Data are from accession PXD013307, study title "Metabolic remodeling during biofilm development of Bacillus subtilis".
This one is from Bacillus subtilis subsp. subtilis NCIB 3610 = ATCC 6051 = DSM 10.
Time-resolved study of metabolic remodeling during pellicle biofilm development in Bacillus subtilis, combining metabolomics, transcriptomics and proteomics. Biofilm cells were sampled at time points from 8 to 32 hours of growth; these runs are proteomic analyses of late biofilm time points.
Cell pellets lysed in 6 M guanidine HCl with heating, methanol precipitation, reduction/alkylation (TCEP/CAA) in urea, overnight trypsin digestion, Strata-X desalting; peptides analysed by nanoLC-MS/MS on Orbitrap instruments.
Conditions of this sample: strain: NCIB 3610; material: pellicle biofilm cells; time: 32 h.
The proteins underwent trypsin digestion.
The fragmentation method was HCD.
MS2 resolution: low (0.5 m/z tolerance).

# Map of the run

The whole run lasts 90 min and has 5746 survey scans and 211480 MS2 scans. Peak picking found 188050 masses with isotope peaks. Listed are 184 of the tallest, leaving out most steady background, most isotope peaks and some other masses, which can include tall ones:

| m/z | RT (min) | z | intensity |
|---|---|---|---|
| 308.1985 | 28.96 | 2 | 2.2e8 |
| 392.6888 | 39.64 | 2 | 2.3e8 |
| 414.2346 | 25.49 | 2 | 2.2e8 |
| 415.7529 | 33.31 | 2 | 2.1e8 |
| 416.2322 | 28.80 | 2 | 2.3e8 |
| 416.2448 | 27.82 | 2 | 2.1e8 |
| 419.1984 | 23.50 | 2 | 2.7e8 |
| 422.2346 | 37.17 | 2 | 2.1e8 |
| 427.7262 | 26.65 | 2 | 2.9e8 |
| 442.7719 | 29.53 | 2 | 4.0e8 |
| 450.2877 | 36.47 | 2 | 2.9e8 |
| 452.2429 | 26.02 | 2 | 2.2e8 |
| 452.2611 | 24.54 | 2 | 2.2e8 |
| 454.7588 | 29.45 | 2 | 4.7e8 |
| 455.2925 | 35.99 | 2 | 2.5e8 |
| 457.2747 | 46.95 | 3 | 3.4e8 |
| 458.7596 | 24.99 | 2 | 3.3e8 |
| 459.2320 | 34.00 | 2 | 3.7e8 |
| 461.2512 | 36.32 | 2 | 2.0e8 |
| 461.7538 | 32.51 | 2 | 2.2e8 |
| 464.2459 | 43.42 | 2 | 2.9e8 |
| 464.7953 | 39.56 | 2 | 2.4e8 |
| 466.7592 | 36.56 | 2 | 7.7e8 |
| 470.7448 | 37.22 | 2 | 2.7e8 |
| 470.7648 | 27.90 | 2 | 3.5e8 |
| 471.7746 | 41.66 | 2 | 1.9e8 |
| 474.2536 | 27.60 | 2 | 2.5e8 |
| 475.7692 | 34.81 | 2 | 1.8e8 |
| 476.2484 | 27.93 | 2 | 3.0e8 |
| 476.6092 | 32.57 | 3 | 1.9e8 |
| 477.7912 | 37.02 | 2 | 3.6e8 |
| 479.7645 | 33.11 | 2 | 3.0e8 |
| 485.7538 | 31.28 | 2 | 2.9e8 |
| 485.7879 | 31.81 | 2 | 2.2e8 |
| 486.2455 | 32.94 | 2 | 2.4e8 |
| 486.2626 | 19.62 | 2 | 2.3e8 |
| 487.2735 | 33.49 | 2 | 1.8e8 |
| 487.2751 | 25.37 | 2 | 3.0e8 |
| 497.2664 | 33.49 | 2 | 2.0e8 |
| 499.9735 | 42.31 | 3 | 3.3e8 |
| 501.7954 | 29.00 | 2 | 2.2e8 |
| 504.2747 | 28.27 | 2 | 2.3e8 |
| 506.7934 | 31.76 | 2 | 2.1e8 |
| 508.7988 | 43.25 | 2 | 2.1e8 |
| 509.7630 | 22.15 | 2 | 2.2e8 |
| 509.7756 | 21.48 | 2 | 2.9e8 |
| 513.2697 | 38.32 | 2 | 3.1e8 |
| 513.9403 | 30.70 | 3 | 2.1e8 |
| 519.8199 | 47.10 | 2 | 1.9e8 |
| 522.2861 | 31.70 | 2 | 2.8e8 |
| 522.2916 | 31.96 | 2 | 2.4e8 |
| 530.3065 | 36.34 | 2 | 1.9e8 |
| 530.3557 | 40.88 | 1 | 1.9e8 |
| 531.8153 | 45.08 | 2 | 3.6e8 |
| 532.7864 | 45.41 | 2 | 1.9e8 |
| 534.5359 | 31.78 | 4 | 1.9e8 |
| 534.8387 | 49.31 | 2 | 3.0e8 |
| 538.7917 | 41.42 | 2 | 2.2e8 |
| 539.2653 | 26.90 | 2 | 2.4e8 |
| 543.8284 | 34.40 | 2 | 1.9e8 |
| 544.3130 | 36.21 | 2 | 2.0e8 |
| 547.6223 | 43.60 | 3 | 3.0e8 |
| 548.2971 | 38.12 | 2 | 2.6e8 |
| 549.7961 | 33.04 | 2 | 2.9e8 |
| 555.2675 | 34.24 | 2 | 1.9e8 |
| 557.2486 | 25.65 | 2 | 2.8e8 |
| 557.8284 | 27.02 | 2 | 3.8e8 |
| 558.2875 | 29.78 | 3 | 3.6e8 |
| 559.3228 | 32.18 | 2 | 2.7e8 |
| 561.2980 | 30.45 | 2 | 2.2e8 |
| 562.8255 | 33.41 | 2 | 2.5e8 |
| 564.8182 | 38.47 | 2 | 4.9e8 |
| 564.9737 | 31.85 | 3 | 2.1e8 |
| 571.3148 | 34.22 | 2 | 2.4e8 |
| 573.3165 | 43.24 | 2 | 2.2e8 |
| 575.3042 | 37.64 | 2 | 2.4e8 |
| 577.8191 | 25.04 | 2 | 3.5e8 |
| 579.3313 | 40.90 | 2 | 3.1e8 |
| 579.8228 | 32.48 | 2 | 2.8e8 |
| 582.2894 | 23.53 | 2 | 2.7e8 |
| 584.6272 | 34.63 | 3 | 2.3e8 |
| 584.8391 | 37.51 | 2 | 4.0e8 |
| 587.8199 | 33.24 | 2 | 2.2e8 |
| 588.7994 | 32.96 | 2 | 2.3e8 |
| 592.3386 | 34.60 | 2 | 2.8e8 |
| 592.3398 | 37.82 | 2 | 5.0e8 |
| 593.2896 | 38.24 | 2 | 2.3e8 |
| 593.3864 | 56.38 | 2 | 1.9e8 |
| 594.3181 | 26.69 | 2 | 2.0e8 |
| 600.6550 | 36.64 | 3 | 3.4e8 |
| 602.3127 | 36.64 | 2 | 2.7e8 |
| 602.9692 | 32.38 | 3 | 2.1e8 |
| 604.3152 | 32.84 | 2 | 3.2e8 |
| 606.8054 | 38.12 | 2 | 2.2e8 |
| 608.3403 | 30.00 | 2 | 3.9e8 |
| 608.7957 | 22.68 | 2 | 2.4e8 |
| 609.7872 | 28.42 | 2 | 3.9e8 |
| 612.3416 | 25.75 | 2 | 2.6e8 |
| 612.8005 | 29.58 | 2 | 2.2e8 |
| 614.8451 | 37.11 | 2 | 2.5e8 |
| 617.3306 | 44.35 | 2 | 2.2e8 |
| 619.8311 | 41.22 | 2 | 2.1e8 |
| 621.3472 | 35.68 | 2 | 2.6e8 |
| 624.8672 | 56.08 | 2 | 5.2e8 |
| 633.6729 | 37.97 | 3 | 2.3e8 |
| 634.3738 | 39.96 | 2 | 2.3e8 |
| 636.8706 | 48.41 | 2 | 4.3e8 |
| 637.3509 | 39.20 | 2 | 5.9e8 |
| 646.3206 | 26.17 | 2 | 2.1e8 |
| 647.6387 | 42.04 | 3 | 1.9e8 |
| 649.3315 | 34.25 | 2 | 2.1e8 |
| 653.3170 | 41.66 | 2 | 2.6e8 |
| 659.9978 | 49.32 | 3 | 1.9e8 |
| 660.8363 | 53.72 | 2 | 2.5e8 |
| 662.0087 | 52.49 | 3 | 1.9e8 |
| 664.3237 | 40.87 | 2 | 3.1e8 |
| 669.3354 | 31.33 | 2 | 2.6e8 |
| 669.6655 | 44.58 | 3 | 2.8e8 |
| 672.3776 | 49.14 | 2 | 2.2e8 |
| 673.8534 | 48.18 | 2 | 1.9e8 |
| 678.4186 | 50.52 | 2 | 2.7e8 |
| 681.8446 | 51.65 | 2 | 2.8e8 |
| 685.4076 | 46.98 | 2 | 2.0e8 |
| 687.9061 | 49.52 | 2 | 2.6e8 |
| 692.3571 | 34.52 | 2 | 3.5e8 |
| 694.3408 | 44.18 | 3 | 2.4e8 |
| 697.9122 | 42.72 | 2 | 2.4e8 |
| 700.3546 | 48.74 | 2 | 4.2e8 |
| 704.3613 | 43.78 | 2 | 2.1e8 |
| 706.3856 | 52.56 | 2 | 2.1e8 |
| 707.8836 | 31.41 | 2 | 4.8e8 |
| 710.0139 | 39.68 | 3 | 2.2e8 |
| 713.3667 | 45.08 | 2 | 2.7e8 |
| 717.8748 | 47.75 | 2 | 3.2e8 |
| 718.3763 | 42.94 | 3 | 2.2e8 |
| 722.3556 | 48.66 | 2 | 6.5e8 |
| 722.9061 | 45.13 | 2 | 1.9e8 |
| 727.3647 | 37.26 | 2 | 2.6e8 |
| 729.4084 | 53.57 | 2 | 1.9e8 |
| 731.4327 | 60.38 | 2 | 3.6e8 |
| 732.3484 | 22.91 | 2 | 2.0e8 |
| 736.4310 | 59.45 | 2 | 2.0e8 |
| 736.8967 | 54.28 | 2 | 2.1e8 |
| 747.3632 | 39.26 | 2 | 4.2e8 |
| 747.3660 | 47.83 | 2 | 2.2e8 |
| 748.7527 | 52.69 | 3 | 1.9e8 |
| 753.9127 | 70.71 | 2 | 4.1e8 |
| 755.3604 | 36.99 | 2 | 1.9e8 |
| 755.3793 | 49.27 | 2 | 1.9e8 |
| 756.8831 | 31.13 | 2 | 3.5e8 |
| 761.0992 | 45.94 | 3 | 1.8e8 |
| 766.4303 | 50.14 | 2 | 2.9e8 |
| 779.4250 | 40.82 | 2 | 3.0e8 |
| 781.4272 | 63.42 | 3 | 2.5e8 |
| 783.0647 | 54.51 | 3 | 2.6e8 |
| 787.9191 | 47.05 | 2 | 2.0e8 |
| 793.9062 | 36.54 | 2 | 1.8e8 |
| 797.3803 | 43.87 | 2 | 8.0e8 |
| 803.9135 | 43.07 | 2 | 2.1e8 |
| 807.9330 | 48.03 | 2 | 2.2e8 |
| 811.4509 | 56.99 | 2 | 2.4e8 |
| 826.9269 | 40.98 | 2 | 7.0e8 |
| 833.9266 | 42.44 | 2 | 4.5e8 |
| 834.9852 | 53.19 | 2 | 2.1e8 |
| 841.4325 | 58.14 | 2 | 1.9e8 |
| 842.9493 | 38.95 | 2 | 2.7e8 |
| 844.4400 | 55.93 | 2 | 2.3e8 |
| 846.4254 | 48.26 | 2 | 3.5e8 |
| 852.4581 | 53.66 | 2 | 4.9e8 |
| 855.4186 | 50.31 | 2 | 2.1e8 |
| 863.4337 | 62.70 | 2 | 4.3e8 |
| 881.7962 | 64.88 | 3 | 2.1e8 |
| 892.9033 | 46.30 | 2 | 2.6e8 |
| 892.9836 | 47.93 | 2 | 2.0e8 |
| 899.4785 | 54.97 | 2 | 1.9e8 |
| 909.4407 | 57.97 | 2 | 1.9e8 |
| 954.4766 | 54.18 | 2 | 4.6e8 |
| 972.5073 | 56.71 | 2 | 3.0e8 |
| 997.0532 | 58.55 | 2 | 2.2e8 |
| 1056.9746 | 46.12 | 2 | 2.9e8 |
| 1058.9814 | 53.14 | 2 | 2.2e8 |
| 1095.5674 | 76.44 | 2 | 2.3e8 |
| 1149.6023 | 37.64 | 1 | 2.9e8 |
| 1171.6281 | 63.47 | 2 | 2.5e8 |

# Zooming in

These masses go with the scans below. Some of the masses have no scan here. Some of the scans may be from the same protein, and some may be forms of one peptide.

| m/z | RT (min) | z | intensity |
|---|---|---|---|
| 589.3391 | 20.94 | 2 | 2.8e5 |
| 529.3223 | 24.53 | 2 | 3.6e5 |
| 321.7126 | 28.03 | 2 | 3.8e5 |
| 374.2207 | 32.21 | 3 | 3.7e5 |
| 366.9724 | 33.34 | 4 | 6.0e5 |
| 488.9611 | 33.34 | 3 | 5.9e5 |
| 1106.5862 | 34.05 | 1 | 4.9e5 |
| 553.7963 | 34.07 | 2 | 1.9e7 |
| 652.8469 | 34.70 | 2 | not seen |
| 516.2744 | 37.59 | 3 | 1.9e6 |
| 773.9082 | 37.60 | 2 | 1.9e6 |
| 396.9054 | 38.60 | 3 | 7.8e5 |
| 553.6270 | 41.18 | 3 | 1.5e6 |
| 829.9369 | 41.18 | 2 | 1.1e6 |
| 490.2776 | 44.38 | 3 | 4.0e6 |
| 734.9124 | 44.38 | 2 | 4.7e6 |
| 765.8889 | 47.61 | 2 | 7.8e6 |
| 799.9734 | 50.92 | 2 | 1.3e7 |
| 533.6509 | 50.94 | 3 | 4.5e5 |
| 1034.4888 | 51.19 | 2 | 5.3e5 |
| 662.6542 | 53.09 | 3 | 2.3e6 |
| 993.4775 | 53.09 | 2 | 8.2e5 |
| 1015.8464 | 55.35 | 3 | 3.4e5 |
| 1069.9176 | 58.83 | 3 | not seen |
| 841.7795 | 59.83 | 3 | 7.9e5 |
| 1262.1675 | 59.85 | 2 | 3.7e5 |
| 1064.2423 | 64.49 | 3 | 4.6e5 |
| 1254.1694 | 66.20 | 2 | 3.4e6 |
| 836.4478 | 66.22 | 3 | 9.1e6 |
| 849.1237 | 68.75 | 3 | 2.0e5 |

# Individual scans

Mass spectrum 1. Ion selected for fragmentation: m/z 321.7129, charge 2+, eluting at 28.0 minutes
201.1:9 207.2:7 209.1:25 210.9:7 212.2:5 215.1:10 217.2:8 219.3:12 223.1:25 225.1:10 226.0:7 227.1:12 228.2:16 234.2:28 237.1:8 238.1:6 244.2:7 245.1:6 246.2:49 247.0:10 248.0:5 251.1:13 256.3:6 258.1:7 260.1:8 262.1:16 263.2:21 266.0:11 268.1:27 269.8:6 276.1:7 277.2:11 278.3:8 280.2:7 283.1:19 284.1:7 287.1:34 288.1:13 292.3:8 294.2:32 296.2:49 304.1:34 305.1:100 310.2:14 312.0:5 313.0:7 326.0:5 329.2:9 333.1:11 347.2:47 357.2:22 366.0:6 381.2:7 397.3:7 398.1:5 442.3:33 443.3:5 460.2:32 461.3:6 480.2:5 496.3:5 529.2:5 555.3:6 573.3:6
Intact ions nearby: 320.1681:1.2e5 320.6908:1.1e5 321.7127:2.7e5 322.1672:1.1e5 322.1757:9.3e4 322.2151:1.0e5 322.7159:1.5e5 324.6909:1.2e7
What each peak is: no assignments
Best hit: unknown

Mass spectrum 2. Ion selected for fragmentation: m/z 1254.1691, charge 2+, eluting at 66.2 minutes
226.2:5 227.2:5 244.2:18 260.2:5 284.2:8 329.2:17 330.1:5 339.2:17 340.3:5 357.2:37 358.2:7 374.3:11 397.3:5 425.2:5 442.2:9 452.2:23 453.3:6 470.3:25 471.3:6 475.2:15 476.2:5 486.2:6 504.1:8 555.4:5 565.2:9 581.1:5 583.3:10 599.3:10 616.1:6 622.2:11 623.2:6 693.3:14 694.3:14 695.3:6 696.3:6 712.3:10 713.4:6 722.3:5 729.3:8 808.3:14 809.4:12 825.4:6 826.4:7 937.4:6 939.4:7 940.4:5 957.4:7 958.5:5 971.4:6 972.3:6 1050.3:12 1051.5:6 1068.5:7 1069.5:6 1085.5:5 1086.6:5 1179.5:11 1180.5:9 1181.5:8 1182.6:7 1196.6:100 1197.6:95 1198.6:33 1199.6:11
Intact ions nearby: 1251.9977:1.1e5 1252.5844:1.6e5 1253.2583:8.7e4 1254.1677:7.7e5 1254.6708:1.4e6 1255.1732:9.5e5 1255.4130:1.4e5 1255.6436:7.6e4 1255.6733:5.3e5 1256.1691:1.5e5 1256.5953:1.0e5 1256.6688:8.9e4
What each peak is: 260.2 is y2, 374.3 is y3, 475.2 is y4, 622.2 is y5, 693.3 is y6, 808.3 is y7, 971.4 is y8, 1196.6 is y10, 244.2 is b3, 357.2 is b4, 470.3 is b5, 583.3 is b6, 712.3 is b7, 826.4 is b8, 957.4 is b9, 1085.5 is b10, 1179.5 is y10-NH3, 226.2 is b3-H2O, 339.2 is b4-H2O, 452.2 is b5-H2O, 565.2 is b6-H2O, 694.3 is b7-H2O, 939.4 is b9-H2O, 1068.5 is b10-NH3, 329.2 is a4, 442.2 is a5, 555.4 is a6, 358.2 is b4+i, 453.3 is b5-H2O+i, 471.3 is b5+i, 476.2 is y4+i, 695.3 is b7-H2O+i, 713.4 is b7+i, 958.5 is b9+i, 1069.5 is b10-NH3+i, 1180.5 is y10-NH3+i, 1197.6 is y10+i
Best hit: SVGLIIENMQLLPQYDAFTNLK - confident

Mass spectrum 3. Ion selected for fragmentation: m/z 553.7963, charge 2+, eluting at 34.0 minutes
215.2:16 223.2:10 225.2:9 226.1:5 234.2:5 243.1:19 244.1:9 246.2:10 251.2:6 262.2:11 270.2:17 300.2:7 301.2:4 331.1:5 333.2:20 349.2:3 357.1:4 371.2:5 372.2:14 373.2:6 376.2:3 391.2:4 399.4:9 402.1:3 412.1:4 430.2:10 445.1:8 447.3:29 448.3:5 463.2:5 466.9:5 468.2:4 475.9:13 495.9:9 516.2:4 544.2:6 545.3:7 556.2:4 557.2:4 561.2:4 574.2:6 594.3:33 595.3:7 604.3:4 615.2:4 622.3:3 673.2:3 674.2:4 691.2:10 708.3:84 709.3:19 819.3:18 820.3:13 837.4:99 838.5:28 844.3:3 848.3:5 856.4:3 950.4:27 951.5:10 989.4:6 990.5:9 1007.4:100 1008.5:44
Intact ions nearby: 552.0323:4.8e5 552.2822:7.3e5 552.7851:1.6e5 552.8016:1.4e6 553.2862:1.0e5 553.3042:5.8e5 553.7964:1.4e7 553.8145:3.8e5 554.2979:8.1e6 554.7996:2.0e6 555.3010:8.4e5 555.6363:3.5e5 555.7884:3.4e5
What each peak is: 246.2 is y2, 333.2 is y3, 447.3 is y4, 594.3 is y5, 708.3 is y6, 837.4 is y7, 950.4 is y8, 475.9 is y8^2, 1007.4 is y9, 270.2 is b3, 430.2 is y4-NH3, 691.2 is y6-NH3, 819.3 is y7-H2O, 989.4 is y9-H2O, 990.5 is y9-NH3, 844.3 is b8-NH3, 371.2 is a4, 448.3 is y4+i, 595.3 is y5+i, 709.3 is y6+i, 838.5 is y7+i, 951.5 is y8+i, 1008.5 is y9+i
Best hit: VGLENFNSVK - confident

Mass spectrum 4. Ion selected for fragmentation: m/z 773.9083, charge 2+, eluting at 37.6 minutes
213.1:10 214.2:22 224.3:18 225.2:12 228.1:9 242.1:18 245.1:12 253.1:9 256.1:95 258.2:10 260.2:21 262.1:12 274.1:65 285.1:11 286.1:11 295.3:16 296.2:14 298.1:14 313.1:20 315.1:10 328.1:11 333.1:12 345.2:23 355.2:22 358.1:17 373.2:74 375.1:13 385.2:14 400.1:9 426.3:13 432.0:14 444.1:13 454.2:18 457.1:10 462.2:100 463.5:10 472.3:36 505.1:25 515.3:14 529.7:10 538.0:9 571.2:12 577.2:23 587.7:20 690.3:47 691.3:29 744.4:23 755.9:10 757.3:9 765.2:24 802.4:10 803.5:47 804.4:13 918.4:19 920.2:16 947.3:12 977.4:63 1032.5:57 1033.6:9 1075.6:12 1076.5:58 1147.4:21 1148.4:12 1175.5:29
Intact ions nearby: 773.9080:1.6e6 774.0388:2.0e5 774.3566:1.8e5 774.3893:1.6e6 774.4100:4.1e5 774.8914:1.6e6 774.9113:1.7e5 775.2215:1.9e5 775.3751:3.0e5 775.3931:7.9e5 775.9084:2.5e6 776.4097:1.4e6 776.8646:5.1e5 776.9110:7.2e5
What each peak is: 262.1 is y2, 375.1 is y3, 462.2 is y4, 577.2 is y5, 690.3 is y6, 803.5 is y7, 918.4 is y8, 1032.5 is y9, 1147.4 is y10, 242.1 is b2, 313.1 is b3, 400.1 is b4, 515.3 is b5, 744.4 is b7, 373.2 is b7^2, 358.1 is y3-NH3, 214.2 is a2, 285.1 is a3, 804.4 is y7+i, 1033.6 is y9+i, 1148.4 is y10+i
Best hit: KIASDNDILDSISR - confident

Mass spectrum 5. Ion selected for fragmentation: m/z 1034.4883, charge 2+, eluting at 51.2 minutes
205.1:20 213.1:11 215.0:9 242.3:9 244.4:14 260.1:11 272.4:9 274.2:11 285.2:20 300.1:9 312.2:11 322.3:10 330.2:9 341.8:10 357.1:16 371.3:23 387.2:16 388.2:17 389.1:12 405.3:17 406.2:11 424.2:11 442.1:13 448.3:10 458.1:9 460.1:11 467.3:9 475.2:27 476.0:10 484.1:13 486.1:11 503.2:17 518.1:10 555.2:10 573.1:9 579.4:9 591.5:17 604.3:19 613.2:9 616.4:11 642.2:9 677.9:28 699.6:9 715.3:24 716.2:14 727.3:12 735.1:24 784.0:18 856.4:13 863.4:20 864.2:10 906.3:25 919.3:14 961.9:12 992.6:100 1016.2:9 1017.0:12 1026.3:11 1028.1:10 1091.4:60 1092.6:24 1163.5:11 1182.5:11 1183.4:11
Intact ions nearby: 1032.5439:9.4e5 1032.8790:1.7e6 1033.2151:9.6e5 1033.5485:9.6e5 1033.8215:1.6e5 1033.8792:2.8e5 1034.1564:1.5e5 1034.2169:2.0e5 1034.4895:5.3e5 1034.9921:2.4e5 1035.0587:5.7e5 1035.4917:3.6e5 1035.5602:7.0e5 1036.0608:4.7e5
What each peak is: 274.2 is y2, 475.2 is y5, 604.3 is y6, 735.1 is y7, 863.4 is y8, 992.6 is y9, 1091.4 is y10, 205.1 is b2, 591.5 is b6, 300.1 is b3-H2O, 357.1 is b4-H2O, 573.1 is b6-H2O, 448.3 is a5, 458.1 is b5-H2O or y5-NH3, 476.0 is y5+i, 1092.6 is y10+i
Best hit: GFLGTDDASLVEQMEGGSVR - confident

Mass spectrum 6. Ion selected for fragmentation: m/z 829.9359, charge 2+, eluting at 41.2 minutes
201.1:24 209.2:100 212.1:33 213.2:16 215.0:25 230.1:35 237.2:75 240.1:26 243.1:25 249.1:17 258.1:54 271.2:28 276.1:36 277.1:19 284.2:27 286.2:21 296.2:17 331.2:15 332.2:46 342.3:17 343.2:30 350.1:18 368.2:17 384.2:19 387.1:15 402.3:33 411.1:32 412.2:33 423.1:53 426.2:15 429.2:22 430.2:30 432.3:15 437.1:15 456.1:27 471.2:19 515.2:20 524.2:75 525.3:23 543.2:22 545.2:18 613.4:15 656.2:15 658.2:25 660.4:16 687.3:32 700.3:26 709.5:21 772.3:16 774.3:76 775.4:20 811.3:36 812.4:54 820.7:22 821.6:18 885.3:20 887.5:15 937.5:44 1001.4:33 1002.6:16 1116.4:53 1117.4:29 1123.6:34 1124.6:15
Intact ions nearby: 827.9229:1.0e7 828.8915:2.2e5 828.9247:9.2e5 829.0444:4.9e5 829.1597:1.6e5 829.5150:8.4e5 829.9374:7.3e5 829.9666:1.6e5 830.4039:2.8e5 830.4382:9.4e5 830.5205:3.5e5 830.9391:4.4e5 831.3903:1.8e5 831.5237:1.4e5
What each peak is: 276.1 is y2, 423.1 is y3, 524.2 is y4, 687.3 is y5, 774.3 is y6, 887.5 is y7, 1001.4 is y8, 1116.4 is y9, 230.1 is b2, 331.2 is b3, 430.2 is b4, 543.2 is b5, 658.2 is b6, 772.3 is b7, 885.3 is b8, 258.1 is y2-H2O, 212.1 is b2-H2O, 412.2 is b4-H2O, 402.3 is a4, 775.4 is y6+i, 1117.4 is y9+i
Best hit: KTTVLDNISYTFEK - confident

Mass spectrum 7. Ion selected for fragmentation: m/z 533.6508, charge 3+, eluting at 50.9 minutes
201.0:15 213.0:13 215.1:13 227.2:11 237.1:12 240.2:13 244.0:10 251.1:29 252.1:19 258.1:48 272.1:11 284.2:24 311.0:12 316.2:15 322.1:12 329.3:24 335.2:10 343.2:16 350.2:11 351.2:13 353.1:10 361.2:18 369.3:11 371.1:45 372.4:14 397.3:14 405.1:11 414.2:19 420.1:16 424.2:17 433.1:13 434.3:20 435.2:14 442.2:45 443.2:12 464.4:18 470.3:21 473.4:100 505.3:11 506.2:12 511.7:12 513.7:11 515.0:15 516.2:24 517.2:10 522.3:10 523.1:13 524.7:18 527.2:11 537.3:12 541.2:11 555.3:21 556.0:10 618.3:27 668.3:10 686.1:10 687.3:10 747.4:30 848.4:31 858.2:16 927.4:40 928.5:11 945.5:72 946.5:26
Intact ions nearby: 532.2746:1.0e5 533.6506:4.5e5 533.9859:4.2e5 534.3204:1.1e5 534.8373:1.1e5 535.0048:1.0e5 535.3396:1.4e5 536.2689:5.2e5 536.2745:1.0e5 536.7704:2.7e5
What each peak is: 361.2 is y3, 618.3 is y6, 747.4 is y7, 848.4 is y8, 945.5 is y9, 473.4 is y9^2, 272.1 is b3, 442.2 is b5, 555.3 is b6, 343.2 is y3-H2O, 537.3 is b6-H2O, 414.2 is a5, 443.2 is b5+i, 946.5 is y9+i
Best hit: ALSGLIVPTEGSITIK - confident

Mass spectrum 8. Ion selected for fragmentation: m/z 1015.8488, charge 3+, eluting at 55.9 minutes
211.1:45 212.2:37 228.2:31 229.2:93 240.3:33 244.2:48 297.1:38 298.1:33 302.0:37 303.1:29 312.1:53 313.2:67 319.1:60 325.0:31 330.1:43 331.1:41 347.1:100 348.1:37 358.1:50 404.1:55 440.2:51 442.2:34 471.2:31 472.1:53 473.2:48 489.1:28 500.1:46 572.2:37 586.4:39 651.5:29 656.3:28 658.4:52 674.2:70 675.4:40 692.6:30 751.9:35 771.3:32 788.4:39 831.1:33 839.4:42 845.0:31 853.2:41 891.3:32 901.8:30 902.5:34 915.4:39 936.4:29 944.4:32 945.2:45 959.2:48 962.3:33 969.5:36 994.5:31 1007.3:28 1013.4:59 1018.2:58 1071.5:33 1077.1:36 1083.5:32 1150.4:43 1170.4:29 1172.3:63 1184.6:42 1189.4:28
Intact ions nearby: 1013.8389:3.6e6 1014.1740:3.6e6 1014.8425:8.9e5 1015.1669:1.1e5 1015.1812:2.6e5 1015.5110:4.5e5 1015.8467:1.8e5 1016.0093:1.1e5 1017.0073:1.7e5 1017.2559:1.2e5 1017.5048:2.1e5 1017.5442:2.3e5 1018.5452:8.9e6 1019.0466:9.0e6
What each peak is: no assignments
Best hit: unknown

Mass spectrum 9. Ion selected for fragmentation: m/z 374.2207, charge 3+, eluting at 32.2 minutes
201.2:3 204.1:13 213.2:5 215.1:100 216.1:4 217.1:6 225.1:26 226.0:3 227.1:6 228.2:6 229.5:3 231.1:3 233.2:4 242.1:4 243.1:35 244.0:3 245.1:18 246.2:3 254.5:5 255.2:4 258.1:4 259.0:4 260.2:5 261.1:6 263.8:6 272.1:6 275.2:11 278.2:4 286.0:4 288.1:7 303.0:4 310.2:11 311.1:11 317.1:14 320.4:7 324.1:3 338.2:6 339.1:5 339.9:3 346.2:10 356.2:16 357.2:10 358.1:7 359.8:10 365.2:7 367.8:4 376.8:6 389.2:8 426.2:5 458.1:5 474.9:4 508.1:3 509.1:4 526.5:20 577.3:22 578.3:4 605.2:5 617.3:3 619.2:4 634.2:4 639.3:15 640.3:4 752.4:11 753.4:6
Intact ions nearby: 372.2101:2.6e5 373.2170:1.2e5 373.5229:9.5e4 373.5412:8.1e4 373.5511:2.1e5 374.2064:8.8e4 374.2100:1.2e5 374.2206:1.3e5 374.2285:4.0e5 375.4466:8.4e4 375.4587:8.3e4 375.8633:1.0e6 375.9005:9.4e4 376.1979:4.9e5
What each peak is: 288.1 is y2, 389.2 is y3, 639.3 is y5, 752.4 is y6, 426.2 is y7^2, 317.1 is y8^3, 577.3 is b6-H2O, 578.3 is b6-H2O+i, 640.3 is y5+i, 753.4 is y6+i
Best hit: GDPVIIHTLR - confident

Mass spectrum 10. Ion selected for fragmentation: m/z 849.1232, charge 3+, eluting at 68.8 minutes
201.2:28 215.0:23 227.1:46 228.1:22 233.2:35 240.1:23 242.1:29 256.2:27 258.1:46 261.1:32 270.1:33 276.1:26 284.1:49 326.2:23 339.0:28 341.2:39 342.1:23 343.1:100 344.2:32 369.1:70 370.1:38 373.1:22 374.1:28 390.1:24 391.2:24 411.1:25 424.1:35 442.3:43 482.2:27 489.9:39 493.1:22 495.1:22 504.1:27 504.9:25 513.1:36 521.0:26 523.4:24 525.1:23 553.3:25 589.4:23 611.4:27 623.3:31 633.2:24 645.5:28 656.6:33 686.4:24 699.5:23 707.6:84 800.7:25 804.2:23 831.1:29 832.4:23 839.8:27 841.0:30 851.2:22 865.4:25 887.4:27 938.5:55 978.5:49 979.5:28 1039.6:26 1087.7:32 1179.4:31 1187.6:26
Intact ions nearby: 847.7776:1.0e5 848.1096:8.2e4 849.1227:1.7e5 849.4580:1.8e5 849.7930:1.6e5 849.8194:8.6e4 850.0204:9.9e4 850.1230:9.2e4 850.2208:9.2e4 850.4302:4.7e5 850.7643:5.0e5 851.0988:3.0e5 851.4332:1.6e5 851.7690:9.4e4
What each peak is: 343.1 is y3, 442.3 is y4, 513.1 is y5, 938.5 is y10, 1039.6 is y11, 841.0 is y17^2, 623.3 is b5, 865.4 is b7, 978.5 is b8, 489.9 is b8^2, 804.2 is b14^2, 326.2 is y3-NH3, 424.1 is y4-H2O, 979.5 is b8+i
Best hit: HEQIDELIAEAEQTGAAILAVPVK - probable

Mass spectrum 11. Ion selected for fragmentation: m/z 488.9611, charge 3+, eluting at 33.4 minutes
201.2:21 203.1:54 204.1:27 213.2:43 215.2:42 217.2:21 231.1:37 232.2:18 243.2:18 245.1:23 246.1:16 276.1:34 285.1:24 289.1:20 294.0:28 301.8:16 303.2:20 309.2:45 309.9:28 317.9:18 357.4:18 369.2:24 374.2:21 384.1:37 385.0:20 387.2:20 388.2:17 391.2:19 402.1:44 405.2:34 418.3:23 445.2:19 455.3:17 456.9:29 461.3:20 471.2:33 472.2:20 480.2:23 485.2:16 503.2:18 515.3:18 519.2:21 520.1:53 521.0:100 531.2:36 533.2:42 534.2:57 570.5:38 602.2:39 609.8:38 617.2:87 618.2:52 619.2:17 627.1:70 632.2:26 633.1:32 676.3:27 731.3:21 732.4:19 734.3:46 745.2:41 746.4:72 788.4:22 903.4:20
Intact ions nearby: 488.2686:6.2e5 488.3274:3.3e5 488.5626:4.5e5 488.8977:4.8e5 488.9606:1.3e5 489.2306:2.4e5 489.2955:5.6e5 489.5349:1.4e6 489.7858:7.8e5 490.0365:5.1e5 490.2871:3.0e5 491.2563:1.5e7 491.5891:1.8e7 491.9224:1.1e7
What each peak is: 731.3 is y6, 788.4 is y7, 903.4 is y8, 521.0 is y9^2, 570.5 is y10^2, 627.1 is y11^2, 676.3 is y12^2, 213.2 is b2, 734.3 is b7, 243.2 is y2-NH3
Best hit: IVLVHDGARPFIK - confident

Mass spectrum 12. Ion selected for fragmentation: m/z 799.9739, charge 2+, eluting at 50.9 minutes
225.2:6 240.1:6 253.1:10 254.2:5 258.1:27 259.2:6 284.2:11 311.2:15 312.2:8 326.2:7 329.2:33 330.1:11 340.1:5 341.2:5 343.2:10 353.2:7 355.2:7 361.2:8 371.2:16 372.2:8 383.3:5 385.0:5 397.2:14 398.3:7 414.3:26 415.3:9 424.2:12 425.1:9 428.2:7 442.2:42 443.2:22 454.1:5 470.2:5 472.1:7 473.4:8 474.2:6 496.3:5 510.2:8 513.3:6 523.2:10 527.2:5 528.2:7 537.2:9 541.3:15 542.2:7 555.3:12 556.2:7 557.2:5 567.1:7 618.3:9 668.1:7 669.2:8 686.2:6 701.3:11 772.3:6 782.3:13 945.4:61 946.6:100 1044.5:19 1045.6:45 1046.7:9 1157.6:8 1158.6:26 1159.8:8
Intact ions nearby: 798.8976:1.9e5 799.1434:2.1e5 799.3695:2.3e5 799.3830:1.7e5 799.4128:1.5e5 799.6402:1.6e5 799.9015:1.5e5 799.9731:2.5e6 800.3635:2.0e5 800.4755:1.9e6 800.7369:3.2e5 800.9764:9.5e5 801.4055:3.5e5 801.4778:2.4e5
The same neutral mass as scan 7, in a different charge state and at about the same time. Recurring here: scan 7's b5, b6, y3, y6, y9 and y9^2.
What each peak is: 361.2 is y3, 474.2 is y4, 618.3 is y6, 945.4 is y9, 473.4 is y9^2, 1044.5 is y10, 523.2 is y10^2, 1157.6 is y11, 329.2 is b4, 442.2 is b5, 555.3 is b6, 343.2 is y3-H2O, 311.2 is b4-H2O, 424.2 is b5-H2O, 537.2 is b6-H2O, 527.2 is a6
Best hit: ALSGLIVPTEGSITIK - confident

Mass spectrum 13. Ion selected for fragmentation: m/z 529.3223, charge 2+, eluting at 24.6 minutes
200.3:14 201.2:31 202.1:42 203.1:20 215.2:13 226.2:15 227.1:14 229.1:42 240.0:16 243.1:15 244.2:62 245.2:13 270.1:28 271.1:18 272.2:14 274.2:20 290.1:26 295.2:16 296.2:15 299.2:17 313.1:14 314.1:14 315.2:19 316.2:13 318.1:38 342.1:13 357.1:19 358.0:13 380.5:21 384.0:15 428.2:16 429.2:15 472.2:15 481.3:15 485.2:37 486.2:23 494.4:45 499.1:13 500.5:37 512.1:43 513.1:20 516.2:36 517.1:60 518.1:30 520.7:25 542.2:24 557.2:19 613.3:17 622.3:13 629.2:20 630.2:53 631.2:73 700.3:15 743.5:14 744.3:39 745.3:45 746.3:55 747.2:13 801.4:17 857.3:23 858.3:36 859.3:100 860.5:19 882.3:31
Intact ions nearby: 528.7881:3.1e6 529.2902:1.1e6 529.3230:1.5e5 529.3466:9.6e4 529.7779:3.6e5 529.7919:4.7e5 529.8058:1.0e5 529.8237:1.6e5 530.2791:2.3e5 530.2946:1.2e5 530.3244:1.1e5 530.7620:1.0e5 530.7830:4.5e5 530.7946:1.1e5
What each peak is: no assignments
Best hit: no reliable match

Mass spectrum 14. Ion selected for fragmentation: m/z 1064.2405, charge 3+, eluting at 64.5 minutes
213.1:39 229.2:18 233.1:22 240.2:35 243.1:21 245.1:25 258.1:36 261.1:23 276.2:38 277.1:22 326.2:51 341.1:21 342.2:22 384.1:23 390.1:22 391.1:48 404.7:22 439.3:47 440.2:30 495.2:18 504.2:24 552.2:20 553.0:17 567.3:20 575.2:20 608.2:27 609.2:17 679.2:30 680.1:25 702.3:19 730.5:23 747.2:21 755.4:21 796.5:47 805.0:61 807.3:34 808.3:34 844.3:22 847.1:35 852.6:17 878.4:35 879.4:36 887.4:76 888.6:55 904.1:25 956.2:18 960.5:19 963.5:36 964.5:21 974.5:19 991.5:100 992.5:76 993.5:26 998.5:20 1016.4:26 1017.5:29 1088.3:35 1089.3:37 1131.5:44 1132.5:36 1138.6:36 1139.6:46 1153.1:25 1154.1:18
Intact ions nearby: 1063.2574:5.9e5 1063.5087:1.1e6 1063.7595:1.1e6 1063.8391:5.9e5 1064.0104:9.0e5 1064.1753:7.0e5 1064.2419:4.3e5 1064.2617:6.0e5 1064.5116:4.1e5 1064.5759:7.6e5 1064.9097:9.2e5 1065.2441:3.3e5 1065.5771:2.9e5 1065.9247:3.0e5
What each peak is: 276.2 is y2, 391.1 is y3, 504.2 is y4, 575.2 is y5, 887.4 is y8, 1016.4 is y9, 1131.5 is y10, 495.2 is b4, 608.2 is b5, 807.3 is b7, 404.7 is b7^2, 878.4 is b8, 991.5 is b9, 1138.6 is b10, 1088.3 is b19^2, 998.5 is y9-H2O, 240.2 is a2, 974.5 is b9-NH3 or b17^2, 888.6 is y8+i, 992.5 is b9+i, 1132.5 is y10+i
Best hit: [Gln->pyro-Glu]-QRLNIAQAIFEKPDILLLDEPTNAIDEK - confident

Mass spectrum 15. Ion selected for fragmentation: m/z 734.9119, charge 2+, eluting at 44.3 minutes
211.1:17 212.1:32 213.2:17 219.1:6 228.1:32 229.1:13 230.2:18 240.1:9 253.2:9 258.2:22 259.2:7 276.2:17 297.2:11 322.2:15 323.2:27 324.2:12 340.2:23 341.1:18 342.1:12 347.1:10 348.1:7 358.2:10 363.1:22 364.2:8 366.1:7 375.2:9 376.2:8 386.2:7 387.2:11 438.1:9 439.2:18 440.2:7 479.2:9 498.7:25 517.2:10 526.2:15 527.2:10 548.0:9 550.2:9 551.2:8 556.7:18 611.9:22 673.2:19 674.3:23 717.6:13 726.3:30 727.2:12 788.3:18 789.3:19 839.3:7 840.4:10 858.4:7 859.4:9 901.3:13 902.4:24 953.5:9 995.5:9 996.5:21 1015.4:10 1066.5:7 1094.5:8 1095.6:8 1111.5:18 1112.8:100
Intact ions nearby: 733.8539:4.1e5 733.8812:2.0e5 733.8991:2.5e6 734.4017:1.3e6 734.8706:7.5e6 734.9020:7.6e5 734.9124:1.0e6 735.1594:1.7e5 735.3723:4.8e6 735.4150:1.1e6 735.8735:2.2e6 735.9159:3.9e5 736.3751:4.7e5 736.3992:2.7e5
What each peak is: 276.2 is y2, 517.2 is y4, 858.4 is y7, 995.5 is y8, 1094.5 is y9, 548.0 is y9^2, 228.1 is b3, 375.2 is b4, 839.3 is b8, 258.2 is y2-H2O, 386.2 is y3-H2O, 387.2 is y3-NH3, 347.1 is a4
Best hit: GVAFVHDILLQEK - confident

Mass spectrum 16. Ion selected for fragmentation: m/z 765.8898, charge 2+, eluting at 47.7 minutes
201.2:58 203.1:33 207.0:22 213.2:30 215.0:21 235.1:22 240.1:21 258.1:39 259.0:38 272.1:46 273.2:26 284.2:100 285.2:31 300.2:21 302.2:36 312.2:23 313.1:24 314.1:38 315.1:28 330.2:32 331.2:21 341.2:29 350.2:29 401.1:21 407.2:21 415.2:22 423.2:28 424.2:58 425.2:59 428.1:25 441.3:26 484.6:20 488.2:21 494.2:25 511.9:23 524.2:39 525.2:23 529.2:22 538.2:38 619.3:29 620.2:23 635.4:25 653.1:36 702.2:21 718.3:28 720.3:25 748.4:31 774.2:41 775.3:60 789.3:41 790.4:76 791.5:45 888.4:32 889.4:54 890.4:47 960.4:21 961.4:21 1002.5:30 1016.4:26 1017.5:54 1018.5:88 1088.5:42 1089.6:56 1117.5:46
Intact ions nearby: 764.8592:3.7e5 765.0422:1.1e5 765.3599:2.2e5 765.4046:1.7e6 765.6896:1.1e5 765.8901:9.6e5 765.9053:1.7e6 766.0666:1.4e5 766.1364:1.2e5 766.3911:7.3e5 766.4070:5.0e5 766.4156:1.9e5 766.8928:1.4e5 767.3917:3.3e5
Relative to scan 6, this peptide measures about 128.09 Da lighter. Shared peaks include scan 6's y3, y4 and y6. Shifted by that mass: that scan's b3 to 203.1 (b2 here), b4 to 302.2 (b3 here), b5 to 415.2 (b4 here).
What each peak is: 423.2 is y3, 524.2 is y4, 774.2 is y6, 203.1 is b2, 302.2 is b3, 415.2 is b4, 284.2 is b3-H2O
Best hit: TTVLDNISYTFEK - probable

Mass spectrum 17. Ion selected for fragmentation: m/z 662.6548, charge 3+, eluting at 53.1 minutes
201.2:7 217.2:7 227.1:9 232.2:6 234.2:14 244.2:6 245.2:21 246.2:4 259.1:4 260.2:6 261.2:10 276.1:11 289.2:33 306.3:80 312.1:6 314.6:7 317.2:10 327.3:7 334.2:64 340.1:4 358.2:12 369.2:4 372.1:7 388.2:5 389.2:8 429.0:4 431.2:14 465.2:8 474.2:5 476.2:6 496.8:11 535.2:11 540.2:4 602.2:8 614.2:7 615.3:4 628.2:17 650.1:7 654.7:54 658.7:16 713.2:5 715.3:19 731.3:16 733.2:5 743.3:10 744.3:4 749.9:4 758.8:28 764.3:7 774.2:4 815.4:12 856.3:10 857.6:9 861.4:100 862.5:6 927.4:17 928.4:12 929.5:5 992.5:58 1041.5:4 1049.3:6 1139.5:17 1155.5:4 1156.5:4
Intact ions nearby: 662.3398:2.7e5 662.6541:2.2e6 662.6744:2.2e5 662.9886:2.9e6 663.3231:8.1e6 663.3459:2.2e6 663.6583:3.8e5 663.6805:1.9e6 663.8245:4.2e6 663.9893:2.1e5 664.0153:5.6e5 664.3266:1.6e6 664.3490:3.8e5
What each peak is: 232.2 is y2, 369.2 is y3, 614.2 is y5, 743.3 is y6, 372.1 is y6^2, 856.3 is y7, 927.4 is y8, 1155.5 is y10, 658.7 is y11^2, 715.3 is y12^2, 758.8 is y13^2, 815.4 is y14^2, 245.2 is b2, 358.2 is b3, 340.1 is b3-H2O, 540.2 is b5-H2O, 1041.5 is b9-H2O, 744.3 is y6+i, 928.4 is y8+i
Best hit: EDIISLC[Carbamidomethyl]DIALEMNHGR - confident

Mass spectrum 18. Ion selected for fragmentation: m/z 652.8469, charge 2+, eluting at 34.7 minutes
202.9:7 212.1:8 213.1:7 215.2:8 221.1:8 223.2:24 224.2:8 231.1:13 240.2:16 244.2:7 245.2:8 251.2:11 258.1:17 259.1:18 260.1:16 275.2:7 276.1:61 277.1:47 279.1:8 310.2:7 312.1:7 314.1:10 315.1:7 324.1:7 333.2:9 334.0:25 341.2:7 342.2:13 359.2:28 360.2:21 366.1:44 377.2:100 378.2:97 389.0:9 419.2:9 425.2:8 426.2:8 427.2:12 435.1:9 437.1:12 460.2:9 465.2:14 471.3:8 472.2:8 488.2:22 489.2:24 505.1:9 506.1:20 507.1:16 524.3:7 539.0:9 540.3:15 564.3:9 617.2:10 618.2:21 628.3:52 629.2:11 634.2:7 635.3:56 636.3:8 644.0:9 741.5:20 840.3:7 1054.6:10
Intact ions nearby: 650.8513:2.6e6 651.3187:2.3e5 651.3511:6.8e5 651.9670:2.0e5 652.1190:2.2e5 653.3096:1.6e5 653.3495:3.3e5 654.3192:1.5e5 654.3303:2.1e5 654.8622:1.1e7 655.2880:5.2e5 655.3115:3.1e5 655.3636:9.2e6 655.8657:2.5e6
What each peak is: 389.0 is y4, 460.2 is y5, 628.3 is y7, 741.5 is y8, 840.3 is y9, 1054.6 is y11, 251.2 is b2, 366.1 is b3, 465.2 is b4, 564.3 is b5, 314.1 is y3-H2O, 223.2 is a2, 437.1 is a4, 644.0 is p-H2O^2, 629.2 is y7+i
Best hit: SYDVVIPAAGQGK - confident

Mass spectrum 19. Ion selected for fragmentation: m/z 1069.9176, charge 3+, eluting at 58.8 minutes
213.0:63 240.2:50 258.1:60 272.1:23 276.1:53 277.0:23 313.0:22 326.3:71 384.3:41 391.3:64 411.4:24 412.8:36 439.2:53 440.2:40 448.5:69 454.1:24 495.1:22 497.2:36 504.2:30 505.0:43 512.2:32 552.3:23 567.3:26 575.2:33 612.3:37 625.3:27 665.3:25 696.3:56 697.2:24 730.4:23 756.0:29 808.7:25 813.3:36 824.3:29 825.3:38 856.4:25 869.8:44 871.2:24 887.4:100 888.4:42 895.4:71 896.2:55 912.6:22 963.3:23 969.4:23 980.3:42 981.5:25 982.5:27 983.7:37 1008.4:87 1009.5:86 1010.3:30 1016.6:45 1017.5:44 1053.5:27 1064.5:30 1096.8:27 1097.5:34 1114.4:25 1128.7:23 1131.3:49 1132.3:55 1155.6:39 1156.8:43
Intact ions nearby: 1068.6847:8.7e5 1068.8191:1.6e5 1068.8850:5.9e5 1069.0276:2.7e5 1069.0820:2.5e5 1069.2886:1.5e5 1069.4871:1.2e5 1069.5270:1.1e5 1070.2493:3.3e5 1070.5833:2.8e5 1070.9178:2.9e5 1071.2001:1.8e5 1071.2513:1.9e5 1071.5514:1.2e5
Compared with scan 14, this peptide measures about 17.03 Da heavier. Recurring here: scan 14's y2, y3, y4, y5, y8, y9 and y10. Shifted by that mass, divided by the ion's charge: that scan's b4 to 512.2, b5 to 625.3, b7 to 824.3, b7^2 to 412.8, b8 to 895.4.
What each peak is: 276.1 is y2, 391.3 is y3, 504.2 is y4, 575.2 is y5, 887.4 is y8, 1016.6 is y9, 1131.3 is y10, 512.2 is b4, 625.3 is b5, 696.3 is b6, 824.3 is b7, 412.8 is b7^2, 895.4 is b8, 448.5 is b8^2, 1008.4 is b9, 505.0 is b9^2, 1155.6 is b10, 813.3 is b14^2, 869.8 is b15^2, 982.5 is b17^2, 1096.8 is b19^2, 1114.4 is y10-NH3, 697.2 is b6+i, 888.4 is y8+i
Best hit: QRLNIAQAIFEKPDILLLDEPTNAIDEK - confident

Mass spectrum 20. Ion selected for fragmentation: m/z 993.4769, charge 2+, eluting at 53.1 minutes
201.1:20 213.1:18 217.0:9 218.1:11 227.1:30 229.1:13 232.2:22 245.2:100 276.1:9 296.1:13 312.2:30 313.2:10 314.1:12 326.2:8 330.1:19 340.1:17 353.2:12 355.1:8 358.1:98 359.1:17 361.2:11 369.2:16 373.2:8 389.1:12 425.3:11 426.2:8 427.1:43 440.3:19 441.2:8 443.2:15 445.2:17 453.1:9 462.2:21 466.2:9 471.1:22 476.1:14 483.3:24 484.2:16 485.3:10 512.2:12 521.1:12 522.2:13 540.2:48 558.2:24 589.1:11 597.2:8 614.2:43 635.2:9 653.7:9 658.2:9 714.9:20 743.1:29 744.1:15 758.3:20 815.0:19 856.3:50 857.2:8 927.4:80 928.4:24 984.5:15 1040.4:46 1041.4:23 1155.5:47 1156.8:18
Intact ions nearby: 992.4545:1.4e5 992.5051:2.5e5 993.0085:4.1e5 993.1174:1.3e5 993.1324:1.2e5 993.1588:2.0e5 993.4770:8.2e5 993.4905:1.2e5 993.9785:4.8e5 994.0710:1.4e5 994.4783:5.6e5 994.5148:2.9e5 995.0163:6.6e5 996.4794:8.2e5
Same neutral mass as scan 17, in a different charge state and at about the same time. Shared peaks include that scan's y3, y5, y6, y7, y8, y10, y12^2 and y14^2.
What each peak is: 232.2 is y2, 369.2 is y3, 483.3 is y4, 614.2 is y5, 743.1 is y6, 856.3 is y7, 927.4 is y8, 1040.4 is y9, 1155.5 is y10, 714.9 is y12^2, 758.3 is y13^2, 815.0 is y14^2, 245.2 is b2, 358.1 is b3, 471.1 is b4, 558.2 is b5, 466.2 is y4-NH3, 597.2 is y5-NH3, 227.1 is b2-H2O, 340.1 is b3-H2O, 453.1 is b4-H2O, 540.2 is b5-H2O, 217.0 is a2, 330.1 is a3, 443.2 is a4, 984.5 is p-H2O^2, 359.1 is b3+i, 744.1 is y6+i, 857.2 is y7+i
Best hit: EDIISLC[Carbamidomethyl]DIALEMNHGR - confident

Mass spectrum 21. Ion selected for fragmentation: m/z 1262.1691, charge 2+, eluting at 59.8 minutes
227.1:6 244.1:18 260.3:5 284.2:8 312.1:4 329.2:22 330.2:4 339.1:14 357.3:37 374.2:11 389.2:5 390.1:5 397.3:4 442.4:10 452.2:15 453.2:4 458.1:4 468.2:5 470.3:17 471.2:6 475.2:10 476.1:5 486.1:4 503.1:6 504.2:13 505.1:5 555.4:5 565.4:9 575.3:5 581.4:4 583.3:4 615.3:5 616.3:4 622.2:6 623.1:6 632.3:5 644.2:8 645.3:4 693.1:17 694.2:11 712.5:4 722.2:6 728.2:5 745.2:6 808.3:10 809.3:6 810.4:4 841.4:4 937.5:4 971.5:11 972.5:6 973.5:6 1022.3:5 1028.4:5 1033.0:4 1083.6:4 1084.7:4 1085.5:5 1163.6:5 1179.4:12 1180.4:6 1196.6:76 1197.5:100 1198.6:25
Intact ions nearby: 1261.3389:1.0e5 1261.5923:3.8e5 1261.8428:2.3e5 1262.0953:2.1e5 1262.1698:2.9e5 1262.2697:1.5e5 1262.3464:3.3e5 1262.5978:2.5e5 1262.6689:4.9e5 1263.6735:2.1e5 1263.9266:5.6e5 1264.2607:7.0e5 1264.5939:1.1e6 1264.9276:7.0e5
Relative to scan 2, this peptide measures about 16.00 Da heavier. Shared peaks include that scan's b7, y2, y3, y4, y5, y7, y8 and y10. Shifted by that mass: that scan's b9 to 973.5.
What each peak is: 260.3 is y2, 374.2 is y3, 475.2 is y4, 622.2 is y5, 808.3 is y7, 971.5 is y8, 1196.6 is y10, 244.1 is b3, 357.3 is b4, 470.3 is b5, 583.3 is b6, 712.5 is b7, 973.5 is b9, 339.1 is b4-H2O, 452.2 is b5-H2O, 565.4 is b6-H2O, 1083.6 is b10-H2O, 1197.5 is b11-NH3, 329.2 is a4, 442.4 is a5, 555.4 is a6, 471.2 is b5+i, 809.3 is y7+i, 972.5 is y8+i, 1198.6 is b11-NH3+i
Best hit: SVGLIIENM[Oxidation]QLLPQYDAFTNLK - confident

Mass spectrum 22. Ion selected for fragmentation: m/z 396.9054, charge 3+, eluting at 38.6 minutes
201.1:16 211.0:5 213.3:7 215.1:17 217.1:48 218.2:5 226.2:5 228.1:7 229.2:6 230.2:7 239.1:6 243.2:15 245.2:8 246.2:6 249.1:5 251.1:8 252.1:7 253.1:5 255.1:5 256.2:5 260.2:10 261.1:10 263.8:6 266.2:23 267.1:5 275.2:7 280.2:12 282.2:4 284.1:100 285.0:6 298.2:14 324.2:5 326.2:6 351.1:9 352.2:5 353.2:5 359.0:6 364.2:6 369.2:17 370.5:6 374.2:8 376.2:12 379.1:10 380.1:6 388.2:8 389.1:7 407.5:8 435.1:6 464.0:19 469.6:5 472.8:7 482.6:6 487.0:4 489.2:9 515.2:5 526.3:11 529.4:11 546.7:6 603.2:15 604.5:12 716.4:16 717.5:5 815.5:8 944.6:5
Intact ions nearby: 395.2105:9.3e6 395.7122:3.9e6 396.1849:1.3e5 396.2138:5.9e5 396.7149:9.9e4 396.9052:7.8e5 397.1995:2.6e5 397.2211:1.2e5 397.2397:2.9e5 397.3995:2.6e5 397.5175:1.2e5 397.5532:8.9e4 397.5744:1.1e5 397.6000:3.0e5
What each peak is: 275.2 is y2, 376.2 is y3, 489.2 is y4, 603.2 is y5, 716.4 is y6, 815.5 is y7, 944.6 is y8, 472.8 is y8^2, 529.4 is y9^2, 374.2 is b3, 351.1 is b6^2, 464.0 is y8-H2O^2, 217.1 is a2, 245.2 is y4^2 or b2, 717.5 is y6+i
Best hit: MIEVLNLTKK - confident

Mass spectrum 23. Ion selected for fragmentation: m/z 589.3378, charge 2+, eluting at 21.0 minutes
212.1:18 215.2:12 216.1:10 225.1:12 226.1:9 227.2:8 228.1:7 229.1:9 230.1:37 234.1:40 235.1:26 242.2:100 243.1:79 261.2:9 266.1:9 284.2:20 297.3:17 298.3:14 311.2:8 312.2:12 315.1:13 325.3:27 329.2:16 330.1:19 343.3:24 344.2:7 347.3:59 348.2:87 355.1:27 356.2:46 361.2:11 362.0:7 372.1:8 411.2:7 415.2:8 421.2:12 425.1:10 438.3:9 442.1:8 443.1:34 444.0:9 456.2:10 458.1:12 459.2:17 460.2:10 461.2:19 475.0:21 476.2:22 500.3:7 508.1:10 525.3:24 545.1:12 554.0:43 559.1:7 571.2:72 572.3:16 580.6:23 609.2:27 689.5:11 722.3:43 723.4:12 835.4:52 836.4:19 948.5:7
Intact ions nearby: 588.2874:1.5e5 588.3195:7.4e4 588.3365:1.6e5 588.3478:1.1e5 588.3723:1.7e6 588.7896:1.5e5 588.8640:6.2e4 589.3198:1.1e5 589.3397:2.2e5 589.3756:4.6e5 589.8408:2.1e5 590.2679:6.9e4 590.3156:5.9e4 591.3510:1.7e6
What each peak is: 284.2 is y2, 421.2 is y3, 508.1 is y4, 609.2 is y5, 722.3 is y6, 835.4 is y7, 948.5 is y8, 475.0 is y8^2, 525.3 is y9^2, 230.1 is b3, 343.3 is b4, 456.2 is b5, 266.1 is y2-H2O, 212.1 is b3-H2O, 325.3 is b4-H2O, 438.3 is b5-H2O, 315.1 is a4, 723.4 is y6+i, 836.4 is y7+i
Best hit: GATIIITSHHK - confident

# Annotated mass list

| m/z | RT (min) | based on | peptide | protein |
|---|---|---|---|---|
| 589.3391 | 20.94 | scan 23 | GATIIITSHHK | yybJ |
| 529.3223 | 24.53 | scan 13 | unassigned | - |
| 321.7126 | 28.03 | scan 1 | unassigned | - |
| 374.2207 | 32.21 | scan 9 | GDPVIIHTLR | ispD |
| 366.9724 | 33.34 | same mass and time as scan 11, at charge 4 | IVLVHDGARPFIK | ispD |
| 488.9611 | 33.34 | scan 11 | IVLVHDGARPFIK | ispD |
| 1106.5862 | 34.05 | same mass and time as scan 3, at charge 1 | VGLENFNSVK | yybJ |
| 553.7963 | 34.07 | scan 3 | VGLENFNSVK | yybJ |
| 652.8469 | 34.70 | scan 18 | SYDVVIPAAGQGK | ispD |
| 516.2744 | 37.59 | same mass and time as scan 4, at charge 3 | KIASDNDILDSISR | yybJ |
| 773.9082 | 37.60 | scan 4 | KIASDNDILDSISR | yybJ |
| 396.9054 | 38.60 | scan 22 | MIEVLNLTKK | yybJ |
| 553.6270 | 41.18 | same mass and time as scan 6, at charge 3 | KTTVLDNISYTFEK | yybJ |
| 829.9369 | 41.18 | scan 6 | KTTVLDNISYTFEK | yybJ |
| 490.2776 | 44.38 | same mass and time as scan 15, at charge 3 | GVAFVHDILLQEK | yybJ |
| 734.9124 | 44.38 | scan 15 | GVAFVHDILLQEK | yybJ |
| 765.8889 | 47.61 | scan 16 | TTVLDNISYTFEK | yybJ |
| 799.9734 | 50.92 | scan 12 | ALSGLIVPTEGSITIK | yybJ |
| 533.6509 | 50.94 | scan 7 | ALSGLIVPTEGSITIK | yybJ |
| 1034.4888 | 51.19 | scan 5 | GFLGTDDASLVEQMEGGSVR | ispD |
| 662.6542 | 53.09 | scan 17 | EDIISLC[Carbamidomethyl]DIALEMNHGR | yybJ |
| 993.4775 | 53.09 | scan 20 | EDIISLC[Carbamidomethyl]DIALEMNHGR | yybJ |
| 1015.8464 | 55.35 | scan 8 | unassigned | - |
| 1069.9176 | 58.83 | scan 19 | QRLNIAQAIFEKPDILLLDEPTNAIDEK | yybJ |
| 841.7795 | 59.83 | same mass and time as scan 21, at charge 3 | SVGLIIENM[Oxidation]QLLPQYDAFTNLK | yybJ |
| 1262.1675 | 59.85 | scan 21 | SVGLIIENM[Oxidation]QLLPQYDAFTNLK | yybJ |
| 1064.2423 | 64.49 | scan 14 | [Gln->pyro-Glu]-QRLNIAQAIFEKPDILLLDEPTNAIDEK | yybJ |
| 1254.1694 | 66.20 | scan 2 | SVGLIIENMQLLPQYDAFTNLK | yybJ |
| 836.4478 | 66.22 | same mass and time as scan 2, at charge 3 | SVGLIIENMQLLPQYDAFTNLK | yybJ |
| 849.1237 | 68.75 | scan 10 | HEQIDELIAEAEQTGAAILAVPVK | ispD |

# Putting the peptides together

- Scans 2, 3, 4, 6, 7, 12, 14, 15, 16, 17, 19, 20, 21, 22 and 23: 11 peptides of Uncharacterized ABC transporter ATP-binding protein YybJ (yybJ, P37494). These scans cover residues 1-10, 13-26, 46-61, 74-95, 102-125, 135-175 and 178-205 of its 218 residues.
- Scans 5, 9, 10, 11 and 18: 5 peptides of 2-C-methyl-D-erythritol 4-phosphate cytidylyltransferase (ispD, Q06755). These scans cover residues 2-14, 29-38, 99-135 and 180-199 of its 232 residues.